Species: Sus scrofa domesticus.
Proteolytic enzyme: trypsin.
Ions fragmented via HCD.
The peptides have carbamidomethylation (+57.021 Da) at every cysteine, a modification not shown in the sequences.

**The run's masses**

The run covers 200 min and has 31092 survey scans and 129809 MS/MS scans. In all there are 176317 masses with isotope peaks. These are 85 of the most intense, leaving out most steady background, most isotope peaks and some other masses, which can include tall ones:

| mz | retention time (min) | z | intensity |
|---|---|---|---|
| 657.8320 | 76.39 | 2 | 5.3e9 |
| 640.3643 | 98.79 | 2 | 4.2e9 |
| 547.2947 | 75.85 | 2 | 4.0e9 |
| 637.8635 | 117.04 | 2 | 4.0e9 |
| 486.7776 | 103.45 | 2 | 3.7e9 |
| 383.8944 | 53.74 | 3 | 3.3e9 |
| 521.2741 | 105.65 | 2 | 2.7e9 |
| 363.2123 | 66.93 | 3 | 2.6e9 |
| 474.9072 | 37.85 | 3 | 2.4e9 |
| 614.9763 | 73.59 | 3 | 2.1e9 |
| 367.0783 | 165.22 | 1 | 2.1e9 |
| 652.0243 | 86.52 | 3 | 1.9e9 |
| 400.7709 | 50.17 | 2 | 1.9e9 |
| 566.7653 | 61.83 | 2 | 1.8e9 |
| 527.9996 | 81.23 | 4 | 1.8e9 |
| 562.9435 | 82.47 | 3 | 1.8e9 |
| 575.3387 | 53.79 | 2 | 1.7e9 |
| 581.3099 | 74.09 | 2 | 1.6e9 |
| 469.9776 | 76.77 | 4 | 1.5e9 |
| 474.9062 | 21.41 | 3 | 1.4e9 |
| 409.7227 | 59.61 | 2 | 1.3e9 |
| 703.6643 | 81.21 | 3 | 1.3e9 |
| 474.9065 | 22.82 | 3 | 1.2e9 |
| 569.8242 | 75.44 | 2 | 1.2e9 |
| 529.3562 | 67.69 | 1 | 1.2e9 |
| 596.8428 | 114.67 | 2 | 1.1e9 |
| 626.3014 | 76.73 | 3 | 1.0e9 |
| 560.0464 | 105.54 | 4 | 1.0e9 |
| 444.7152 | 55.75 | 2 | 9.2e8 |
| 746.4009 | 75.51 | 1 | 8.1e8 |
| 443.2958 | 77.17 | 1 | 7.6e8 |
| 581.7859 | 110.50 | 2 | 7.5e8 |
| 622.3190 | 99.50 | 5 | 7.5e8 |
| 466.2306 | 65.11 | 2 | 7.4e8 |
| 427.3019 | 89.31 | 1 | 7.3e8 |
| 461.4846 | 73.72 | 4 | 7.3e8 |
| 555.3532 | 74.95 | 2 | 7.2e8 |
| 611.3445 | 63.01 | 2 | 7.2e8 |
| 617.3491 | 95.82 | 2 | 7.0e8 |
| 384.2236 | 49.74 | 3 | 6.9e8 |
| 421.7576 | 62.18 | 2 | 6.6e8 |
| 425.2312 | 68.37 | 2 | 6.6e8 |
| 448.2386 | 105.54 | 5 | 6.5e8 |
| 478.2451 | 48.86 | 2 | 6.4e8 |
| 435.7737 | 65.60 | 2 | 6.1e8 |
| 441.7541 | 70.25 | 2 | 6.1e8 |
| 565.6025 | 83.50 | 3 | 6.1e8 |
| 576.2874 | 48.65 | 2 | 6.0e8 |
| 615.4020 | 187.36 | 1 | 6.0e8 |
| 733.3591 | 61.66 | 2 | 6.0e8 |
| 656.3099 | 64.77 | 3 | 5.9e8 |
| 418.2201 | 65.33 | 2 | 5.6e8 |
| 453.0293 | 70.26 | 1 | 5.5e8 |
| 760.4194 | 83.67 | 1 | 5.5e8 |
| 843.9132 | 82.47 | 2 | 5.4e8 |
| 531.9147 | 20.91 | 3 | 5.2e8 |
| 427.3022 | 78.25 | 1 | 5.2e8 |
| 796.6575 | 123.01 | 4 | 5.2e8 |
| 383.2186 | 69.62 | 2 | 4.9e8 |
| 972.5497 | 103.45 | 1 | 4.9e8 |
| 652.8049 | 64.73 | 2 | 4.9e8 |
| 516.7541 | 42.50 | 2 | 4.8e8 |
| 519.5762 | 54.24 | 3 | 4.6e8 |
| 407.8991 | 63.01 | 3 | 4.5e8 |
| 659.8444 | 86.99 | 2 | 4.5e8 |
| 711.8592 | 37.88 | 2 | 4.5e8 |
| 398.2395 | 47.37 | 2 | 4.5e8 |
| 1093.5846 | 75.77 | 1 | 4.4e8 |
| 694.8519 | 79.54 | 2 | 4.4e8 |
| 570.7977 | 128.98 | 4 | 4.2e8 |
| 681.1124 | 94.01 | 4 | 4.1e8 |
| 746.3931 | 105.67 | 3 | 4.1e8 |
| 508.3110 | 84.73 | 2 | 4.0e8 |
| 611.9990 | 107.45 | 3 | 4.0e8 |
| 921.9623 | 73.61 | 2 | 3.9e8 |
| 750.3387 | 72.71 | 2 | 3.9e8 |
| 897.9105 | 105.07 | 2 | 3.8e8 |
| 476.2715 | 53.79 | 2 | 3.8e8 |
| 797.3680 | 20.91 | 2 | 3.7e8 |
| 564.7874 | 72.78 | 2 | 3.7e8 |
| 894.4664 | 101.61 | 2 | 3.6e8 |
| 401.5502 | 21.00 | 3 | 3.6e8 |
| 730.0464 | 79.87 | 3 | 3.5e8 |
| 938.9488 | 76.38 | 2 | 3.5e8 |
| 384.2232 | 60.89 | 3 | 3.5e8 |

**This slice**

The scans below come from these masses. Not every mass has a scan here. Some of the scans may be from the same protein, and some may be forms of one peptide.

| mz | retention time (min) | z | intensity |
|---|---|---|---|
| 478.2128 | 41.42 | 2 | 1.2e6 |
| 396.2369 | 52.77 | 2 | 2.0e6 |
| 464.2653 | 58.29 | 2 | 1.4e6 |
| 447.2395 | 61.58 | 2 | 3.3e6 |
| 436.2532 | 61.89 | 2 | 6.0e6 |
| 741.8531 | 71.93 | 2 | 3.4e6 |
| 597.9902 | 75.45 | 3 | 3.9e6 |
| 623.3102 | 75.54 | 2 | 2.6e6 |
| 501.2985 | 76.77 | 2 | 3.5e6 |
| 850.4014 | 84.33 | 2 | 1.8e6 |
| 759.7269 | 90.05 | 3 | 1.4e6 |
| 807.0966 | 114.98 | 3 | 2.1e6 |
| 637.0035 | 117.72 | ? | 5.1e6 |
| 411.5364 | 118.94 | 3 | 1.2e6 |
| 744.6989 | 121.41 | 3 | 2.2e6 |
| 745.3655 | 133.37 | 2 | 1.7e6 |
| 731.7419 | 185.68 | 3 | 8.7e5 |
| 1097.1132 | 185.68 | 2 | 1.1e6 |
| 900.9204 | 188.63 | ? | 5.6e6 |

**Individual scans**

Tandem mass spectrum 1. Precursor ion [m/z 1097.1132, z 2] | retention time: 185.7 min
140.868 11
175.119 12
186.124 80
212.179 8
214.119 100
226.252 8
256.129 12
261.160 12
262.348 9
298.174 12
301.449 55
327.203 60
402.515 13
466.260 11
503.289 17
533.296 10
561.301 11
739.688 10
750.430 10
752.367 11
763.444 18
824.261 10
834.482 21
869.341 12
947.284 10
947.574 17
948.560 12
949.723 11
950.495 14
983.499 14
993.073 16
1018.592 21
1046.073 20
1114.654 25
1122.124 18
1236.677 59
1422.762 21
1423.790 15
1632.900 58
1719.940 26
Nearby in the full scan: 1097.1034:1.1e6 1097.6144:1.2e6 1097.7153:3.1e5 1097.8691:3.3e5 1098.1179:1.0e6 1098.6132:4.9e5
First choice: NVIFSPLSVSMALAFLSLGAR (prob. 99%)
Fragment matches:
175.119 y1
503.289 y5
763.444 y7
834.482 y8
947.574 y9
1018.592 y10
1236.677 y12
1422.762 y14
1632.900 y16
1719.940 y17
214.119 b2
327.203 b3
561.301 b5
186.124 a2
261.160 internal-IF
298.174 internal-SPL

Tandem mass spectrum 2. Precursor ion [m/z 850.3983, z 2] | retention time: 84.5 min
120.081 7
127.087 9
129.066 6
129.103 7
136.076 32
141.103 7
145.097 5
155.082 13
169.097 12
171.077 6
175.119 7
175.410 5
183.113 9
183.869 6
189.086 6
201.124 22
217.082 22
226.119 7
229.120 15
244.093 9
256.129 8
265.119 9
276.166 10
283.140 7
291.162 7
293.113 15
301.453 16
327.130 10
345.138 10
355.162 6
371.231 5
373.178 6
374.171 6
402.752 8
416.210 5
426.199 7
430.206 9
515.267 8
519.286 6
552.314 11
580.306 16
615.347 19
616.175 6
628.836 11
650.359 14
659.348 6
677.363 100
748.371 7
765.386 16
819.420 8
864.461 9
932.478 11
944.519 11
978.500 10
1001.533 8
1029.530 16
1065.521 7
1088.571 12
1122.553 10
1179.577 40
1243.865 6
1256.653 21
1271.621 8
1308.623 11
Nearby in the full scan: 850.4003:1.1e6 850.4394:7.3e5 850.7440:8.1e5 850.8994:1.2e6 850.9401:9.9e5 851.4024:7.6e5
First choice: EVYEGGSNVDQFVTR (prob. 99%)
Fragment matches:
175.119 y1
276.166 y2
650.359 y5
765.386 y6
864.461 y7
978.500 y8
1065.521 y9
1122.553 y10
1179.577 y11
1308.623 y12
229.120 b2
748.371 y6-NH3
374.171 b3-H2O
201.124 a2
244.093 internal-EGG
120.081 immonium F
136.076 immonium Y
Likely interfering peptide: TDVGAPASGPGIPGQFTK [z=2] - b2 217.082, y5 580.306, y6 677.363, y9 944.519, y11 1088.571

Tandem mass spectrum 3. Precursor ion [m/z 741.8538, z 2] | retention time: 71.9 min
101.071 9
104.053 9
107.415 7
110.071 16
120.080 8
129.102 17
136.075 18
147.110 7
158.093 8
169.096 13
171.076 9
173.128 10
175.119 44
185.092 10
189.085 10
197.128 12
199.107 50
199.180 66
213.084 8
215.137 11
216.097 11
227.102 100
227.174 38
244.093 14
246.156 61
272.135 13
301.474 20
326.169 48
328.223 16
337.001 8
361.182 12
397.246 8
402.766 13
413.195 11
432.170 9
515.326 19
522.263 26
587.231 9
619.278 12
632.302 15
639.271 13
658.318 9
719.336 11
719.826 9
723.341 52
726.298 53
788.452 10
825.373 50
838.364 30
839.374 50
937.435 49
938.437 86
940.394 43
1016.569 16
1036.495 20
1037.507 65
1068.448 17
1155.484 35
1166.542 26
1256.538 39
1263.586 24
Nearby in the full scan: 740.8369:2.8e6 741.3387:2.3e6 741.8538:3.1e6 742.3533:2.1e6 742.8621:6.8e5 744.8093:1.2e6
First choice: LLTSQDVSYDDAR (prob. 99%)
Fragment matches:
175.119 y1
246.156 y2
361.182 y3
639.271 y5
726.298 y6
825.373 y7
413.195 y7++
940.394 y8
1068.448 y9
1155.484 y10
1256.538 y11
227.174 b2
328.223 b3
158.093 y1-NH3
397.246 b4-H2O
199.180 a2
432.170 internal-TSQD
101.071 immonium Q
136.075 immonium Y

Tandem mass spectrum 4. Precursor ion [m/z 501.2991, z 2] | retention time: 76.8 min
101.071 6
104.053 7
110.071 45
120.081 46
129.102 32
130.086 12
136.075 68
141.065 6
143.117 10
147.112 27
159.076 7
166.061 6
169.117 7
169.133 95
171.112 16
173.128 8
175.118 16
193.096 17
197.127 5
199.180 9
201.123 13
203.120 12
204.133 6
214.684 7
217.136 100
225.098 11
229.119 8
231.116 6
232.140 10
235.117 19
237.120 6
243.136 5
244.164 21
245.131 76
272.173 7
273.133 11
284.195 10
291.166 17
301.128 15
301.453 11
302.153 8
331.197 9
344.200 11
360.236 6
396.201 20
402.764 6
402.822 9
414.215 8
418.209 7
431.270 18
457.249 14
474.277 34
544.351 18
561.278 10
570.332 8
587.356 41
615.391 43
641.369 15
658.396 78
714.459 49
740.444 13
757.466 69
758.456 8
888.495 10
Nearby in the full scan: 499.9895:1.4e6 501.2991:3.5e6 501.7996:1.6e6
First choice: LMGKTAKPR (prob. 50%)
Fragment matches:
175.118 y1
272.173 y2
757.466 y7
888.495 y8
245.131 b2
302.153 b3
740.444 y7-NH3
217.136 a2
418.209 internal-MGKT
104.053 immonium M

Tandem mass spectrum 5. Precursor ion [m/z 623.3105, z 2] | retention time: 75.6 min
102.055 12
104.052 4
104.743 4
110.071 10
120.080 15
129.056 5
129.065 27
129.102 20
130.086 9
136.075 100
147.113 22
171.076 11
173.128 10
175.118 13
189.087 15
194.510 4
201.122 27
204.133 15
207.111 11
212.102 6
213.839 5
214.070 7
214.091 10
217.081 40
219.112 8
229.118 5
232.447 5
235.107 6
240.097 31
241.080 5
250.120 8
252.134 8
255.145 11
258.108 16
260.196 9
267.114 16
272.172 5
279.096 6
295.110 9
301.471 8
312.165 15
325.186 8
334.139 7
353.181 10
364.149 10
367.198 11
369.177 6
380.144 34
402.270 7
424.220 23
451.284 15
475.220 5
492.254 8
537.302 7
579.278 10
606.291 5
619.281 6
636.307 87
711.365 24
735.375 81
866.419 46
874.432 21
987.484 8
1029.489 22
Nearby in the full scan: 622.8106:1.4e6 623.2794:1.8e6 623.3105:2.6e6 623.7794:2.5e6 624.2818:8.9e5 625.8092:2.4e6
First choice: EQIYSSLGYGK selected as M+1 (prob. 99%)
Fragment matches:
147.113 y1
204.133 y2
367.198 y3
424.220 y4
537.302 y5
711.365 y7
874.432 y8
258.108 b2
129.102 y1-H2O
130.086 y1-NH3
240.097 b2-H2O
241.080 b2-NH3
353.181 b3-H2O
102.055 a1
136.075 immonium Y

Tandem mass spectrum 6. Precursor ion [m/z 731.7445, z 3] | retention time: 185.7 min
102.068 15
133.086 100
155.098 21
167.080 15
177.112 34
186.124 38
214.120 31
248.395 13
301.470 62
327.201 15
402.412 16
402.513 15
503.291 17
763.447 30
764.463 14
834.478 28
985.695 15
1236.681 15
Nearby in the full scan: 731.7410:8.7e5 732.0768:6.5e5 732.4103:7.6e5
The same neutral mass as scan 1, at another charge and at about the same time. The peaks in common include scan 1's b2, b3, y5, y7, y8 and y12.
First choice: NVIFSPLSVSMALAFLSLGAR (prob. 90%)
Fragment matches:
503.291 y5
763.447 y7
834.478 y8
1236.681 y12
214.120 b2
327.201 b3
186.124 a2

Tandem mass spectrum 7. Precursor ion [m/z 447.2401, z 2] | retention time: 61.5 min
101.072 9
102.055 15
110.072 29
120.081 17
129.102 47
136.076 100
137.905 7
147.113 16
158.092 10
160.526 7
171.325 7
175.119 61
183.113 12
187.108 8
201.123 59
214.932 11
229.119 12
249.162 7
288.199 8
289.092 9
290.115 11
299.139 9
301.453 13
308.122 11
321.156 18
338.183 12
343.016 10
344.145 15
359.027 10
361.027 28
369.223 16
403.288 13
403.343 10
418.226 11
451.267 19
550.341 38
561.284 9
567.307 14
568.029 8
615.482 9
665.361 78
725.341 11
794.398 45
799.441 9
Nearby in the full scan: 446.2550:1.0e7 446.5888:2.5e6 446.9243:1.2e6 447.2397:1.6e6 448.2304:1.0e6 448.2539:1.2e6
First choice: VEDVLYR (prob. 99%)
Fragment matches:
175.119 y1
338.183 y2
451.267 y3
550.341 y4
665.361 y5
794.398 y6
229.119 b2
344.145 b3
158.092 y1-NH3
321.156 y2-NH3
201.123 a2
102.055 immonium E
136.076 immonium Y

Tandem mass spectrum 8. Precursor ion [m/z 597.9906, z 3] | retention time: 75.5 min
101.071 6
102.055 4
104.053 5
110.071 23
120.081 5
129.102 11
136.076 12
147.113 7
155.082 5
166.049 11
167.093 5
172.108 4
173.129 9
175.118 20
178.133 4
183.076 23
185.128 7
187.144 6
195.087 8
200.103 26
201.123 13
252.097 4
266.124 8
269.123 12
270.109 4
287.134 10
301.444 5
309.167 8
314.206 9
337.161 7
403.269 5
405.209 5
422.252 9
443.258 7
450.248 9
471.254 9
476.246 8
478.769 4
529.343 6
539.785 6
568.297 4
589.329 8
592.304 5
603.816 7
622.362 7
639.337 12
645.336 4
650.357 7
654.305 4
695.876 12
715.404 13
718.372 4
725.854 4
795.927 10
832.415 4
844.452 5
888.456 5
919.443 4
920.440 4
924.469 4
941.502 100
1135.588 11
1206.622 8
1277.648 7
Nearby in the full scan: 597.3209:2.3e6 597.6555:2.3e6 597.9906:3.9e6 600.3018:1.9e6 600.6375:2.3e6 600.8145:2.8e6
First choice: AQSLLAAGHPEGEQIIR selected as M+2 (prob. 99%)
Fragment matches:
175.118 y1
529.343 y4
715.404 y6
844.452 y7
941.502 y8
471.254 y8++
539.785 y9++
1135.588 y10
568.297 y10++
1206.622 y11
603.816 y11++
1277.648 y12
639.337 y12++
695.876 y13++
795.927 y15++
200.103 b2
287.134 b3
924.469 y8-NH3
183.076 b2-NH3
269.123 b3-H2O
270.109 b3-NH3
172.108 a2
167.093 internal-GH-CO
173.129 internal-SL-CO
185.128 internal-LA
195.087 internal-GH
201.123 internal-SL
266.124 internal-AGH
314.206 internal-SLL
337.161 internal-AAGH
654.305 internal-PEGEQI
101.071 immonium Q
102.055 immonium E
110.071 immonium H

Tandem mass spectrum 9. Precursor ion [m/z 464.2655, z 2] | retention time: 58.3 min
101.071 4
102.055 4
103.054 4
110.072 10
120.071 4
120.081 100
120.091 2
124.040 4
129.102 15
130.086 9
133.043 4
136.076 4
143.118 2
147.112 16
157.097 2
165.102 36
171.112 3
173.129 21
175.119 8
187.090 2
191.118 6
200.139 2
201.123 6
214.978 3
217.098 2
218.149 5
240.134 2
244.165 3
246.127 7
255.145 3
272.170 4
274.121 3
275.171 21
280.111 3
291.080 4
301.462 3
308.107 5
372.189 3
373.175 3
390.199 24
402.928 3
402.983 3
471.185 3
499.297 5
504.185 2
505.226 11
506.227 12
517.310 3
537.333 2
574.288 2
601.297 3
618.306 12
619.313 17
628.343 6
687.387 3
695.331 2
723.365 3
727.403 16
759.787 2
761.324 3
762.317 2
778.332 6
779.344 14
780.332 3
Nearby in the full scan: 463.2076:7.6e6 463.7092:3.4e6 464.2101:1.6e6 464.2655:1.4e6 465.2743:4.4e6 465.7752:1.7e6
First choice: TVVENLPR (prob. 90%)
Fragment matches:
175.119 y1
272.170 y2
499.297 y4
628.343 y5
727.403 y6
201.123 b2
255.145 y2-NH3
173.129 a2
102.055 immonium E

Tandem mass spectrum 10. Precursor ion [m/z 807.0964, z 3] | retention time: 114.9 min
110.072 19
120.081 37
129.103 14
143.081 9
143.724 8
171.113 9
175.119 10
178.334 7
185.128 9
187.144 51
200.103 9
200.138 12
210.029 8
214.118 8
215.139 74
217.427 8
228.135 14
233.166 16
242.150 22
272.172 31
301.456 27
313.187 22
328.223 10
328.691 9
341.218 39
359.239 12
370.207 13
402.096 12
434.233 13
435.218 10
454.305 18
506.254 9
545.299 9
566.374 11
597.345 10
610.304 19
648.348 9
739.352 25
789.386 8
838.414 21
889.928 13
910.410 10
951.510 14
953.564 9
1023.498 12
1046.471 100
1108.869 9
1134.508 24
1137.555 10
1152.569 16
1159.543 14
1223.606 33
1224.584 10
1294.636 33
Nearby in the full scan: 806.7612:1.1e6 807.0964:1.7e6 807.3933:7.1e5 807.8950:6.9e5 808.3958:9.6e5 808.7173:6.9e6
First choice: TLIAQIDGVNVAANSLVESNHPR selected as M+1 (prob. 98%)
Fragment matches:
175.119 y1
272.172 y2
610.304 y5
739.352 y6
838.414 y7
951.510 y8
1152.569 y10
1223.606 y11
1294.636 y12
889.928 y17++
215.139 b2
328.223 b3
506.254 y4-NH3
187.144 a2
242.150 internal-VAA
313.187 internal-IAQ
370.207 internal-GVNV
110.072 immonium H

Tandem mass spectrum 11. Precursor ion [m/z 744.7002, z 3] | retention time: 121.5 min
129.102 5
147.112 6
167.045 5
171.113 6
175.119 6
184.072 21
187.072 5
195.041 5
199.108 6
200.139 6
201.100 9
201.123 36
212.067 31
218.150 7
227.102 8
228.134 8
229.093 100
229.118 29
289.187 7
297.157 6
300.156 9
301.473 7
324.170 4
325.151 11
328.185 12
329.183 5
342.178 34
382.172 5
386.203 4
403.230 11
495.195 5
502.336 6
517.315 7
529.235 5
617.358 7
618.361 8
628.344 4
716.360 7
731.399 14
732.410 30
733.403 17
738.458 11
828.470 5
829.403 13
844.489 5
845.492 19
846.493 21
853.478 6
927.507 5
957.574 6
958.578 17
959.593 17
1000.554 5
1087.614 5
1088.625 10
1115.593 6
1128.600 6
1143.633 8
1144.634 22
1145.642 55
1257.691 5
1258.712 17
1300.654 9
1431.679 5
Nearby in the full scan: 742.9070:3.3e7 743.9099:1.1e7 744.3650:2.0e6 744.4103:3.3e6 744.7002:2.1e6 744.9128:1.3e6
First choice: DLVASSPEMGQDFDHVTLLR selected as M+2 (prob. 99%)
Fragment matches:
175.119 y1
502.336 y4
738.458 y6
853.478 y7
1000.554 y8
1115.593 y9
1300.654 y11
1431.679 y12
716.360 y12++
829.403 y14++
229.118 b2
328.185 b3
201.123 a2

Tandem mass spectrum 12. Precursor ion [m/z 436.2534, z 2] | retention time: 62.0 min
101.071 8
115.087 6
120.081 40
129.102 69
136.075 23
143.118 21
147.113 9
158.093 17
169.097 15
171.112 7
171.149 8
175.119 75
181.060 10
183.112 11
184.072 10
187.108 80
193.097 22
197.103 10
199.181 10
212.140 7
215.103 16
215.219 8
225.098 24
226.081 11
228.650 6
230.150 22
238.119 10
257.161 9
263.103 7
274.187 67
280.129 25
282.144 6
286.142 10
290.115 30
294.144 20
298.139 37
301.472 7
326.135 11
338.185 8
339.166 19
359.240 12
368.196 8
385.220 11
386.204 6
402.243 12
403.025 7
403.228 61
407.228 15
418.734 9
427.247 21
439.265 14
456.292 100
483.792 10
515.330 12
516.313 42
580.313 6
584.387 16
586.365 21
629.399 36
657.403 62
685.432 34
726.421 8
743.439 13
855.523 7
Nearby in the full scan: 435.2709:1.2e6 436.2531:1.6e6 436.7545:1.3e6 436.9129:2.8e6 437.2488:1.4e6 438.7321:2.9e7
First choice: DVAAIQVR (prob. 95%)
Fragment matches:
175.119 y1
274.187 y2
402.243 y3
515.330 y4
586.365 y5
657.403 y6
215.103 b2
286.142 b3
158.093 y1-NH3
257.161 y2-NH3
385.220 y3-NH3
339.166 b4-H2O
580.313 b6-H2O
187.108 a2
427.247 p-H2O++
101.071 immonium Q
Likely interfering peptide: QNLIEVR [z=2] - y3 403.228, y4 516.313, y5 629.399, y6 743.439

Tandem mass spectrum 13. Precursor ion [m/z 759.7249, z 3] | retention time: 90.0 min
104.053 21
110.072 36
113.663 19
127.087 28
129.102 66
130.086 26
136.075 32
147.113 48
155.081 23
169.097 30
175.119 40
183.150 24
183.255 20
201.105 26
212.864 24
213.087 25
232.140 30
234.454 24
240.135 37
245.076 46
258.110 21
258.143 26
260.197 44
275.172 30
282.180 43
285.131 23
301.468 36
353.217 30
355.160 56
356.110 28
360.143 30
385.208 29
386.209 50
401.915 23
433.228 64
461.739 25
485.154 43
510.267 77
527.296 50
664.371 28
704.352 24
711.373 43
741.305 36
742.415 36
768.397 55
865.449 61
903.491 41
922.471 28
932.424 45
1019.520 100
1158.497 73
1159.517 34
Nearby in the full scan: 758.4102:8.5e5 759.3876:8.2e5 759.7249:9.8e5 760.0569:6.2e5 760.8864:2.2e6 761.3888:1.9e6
First choice: APLAPDVPAAPAADPGPGPSPASPR selected as M+1 (prob. 99%)
Fragment matches:
175.119 y1
527.296 y5
711.373 y7
768.397 y8
865.449 y9
433.228 y9++
922.471 y10
461.739 y10++
1019.520 y11
510.267 y11++
169.097 b2
282.180 b3
353.217 b4
903.491 b10
240.135 internal-PAA
258.110 internal-AAD
355.160 internal-PAAD

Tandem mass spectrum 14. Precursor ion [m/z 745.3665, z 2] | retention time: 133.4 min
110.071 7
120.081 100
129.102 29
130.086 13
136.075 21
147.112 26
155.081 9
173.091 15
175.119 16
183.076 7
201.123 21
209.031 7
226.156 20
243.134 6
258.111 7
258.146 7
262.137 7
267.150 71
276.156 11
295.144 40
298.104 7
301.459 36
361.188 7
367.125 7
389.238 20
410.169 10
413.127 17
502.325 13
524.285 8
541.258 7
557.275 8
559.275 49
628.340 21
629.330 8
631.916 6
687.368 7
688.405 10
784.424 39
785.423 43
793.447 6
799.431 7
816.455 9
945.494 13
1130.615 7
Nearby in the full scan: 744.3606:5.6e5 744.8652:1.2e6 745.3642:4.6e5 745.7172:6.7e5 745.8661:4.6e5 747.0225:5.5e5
First choice: EADDLEQWILEK selected as M+1 (prob. 99%)
Fragment matches:
147.112 y1
276.156 y2
389.238 y3
502.325 y4
688.405 y5
816.455 y6
945.494 y7
129.102 y1-H2O
130.086 y1-NH3
258.146 y2-H2O
799.431 y6-NH3
183.076 b2-H2O
298.104 b3-H2O
413.127 b4-H2O
173.091 a2
557.275 internal-LEQW

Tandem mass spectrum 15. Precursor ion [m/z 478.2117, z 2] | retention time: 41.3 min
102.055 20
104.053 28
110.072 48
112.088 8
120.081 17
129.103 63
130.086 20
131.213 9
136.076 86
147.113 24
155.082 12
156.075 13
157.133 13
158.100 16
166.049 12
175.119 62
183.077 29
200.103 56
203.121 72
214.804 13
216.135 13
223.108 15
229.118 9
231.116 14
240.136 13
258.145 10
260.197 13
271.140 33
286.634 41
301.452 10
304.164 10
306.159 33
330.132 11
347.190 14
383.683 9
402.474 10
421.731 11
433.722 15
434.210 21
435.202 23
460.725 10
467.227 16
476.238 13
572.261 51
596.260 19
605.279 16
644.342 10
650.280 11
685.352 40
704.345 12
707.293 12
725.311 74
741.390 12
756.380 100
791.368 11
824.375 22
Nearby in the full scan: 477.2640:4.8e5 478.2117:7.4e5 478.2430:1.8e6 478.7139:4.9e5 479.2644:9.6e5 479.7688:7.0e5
First choice: MVEEYER (prob. 99%)
Fragment matches:
175.119 y1
304.164 y2
467.227 y3
596.260 y4
725.311 y5
824.375 y6
231.116 b2
707.293 y5-H2O
203.121 a2
102.055 immonium E
104.053 immonium M
112.088 immonium R-NH3
136.076 immonium Y

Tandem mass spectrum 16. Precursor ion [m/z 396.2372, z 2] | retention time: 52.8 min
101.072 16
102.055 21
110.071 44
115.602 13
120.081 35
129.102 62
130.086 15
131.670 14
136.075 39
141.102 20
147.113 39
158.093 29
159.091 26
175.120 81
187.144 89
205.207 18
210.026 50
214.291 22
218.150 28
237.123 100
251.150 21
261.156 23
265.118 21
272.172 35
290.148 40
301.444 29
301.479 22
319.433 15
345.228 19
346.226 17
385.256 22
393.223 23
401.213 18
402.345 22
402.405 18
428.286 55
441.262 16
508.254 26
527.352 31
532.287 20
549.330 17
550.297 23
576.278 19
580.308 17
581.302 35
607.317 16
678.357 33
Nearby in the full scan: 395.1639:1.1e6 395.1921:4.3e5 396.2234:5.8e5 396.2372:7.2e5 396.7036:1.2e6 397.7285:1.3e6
First choice: TYVPIAK (prob. 95%)
Fragment matches:
147.113 y1
218.150 y2
428.286 y4
527.352 y5
265.118 b2
129.102 y1-H2O
130.086 y1-NH3
237.123 a2
136.075 immonium Y

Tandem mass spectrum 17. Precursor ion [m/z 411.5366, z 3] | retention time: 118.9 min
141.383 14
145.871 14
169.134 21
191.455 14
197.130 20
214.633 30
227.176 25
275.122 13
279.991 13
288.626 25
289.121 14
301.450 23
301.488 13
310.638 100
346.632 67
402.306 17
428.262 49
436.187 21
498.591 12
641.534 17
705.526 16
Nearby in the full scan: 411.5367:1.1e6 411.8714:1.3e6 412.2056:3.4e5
First choice: no peptide assigned

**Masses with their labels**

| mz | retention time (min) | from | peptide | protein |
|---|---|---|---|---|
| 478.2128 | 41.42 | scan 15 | MVEEYER | Spectrin beta chain (A0A8D0QDS0) |
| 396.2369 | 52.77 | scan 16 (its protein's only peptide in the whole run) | TYVPIAK | GPNMB (rests on one peptide) |
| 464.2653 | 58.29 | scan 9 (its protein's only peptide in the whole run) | TVVENLPR | E3 ubiquitin-protein ligase RNF181 (A0A480F5Q4) (rests on one peptide) |
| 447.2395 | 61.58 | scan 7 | VEDVLYR | Spectrin beta chain (A0A8D0QDS0) |
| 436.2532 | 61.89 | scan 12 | DVAAIQVR | Spectrin beta chain (A0A8D0QDS0) |
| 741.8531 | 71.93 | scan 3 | LLTSQDVSYDDAR | Spectrin beta chain (A0A8D0QDS0) |
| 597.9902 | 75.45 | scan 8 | AQSLLAAGHPEGEQIIR selected as M+2 | Spectrin beta chain (A0A8D0QDS0) |
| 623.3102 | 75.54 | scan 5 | EQIYSSLGYGK selected as M+1 | Spectrin beta chain (A0A8D0QDS0) |
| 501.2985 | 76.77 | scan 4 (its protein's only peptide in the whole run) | LMGKTAKPR (only a guess) | Tubulin tyrosine ligase like 7 (A0A8D1DJC6), if the peptide is right (rests on one peptide) |
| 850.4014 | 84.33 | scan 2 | EVYEGGSNVDQFVTR | NECAB2 |
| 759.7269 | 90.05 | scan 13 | APLAPDVPAAPAADPGPGPSPASPR selected as M+1 | NECAB2 |
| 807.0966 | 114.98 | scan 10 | TLIAQIDGVNVAANSLVESNHPR selected as M+1 | Spectrin beta chain (A0A8D0QDS0) |
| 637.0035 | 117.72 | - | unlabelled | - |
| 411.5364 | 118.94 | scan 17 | unlabelled | - |
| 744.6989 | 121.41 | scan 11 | DLVASSPEMGQDFDHVTLLR selected as M+2 | Spectrin beta chain (A0A8D0QDS0) |
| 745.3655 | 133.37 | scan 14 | EADDLEQWILEK selected as M+1 | Spectrin beta chain (A0A8D0QDS0) |
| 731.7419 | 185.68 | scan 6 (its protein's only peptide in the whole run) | NVIFSPLSVSMALAFLSLGAR | Serpin domain-containing protein (A0A4X1SG20) (rests on one peptide) |
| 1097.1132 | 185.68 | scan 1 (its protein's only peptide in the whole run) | NVIFSPLSVSMALAFLSLGAR | Serpin domain-containing protein (A0A4X1SG20) (rests on one peptide) |
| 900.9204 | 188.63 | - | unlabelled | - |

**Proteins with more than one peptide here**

- Scans 2 and 13: 2 peptides of N-terminal EF-hand calcium-binding protein 2 (NECAB2, A0A8D1JZQ3). These scans cover residues 43-67 and 161-175 of its 394 residues.
- Scans 3, 5, 7, 8, 10, 11, 12, 14 and 15: 9 peptides of Spectrin beta chain (A0A8D0QDS0). These scans cover residues 657-667, 899-921, 1003-1010, 1294-1306, 1534-1540, 1632-1638, 1647-1663 and 1698-1729 of its 2330 residues.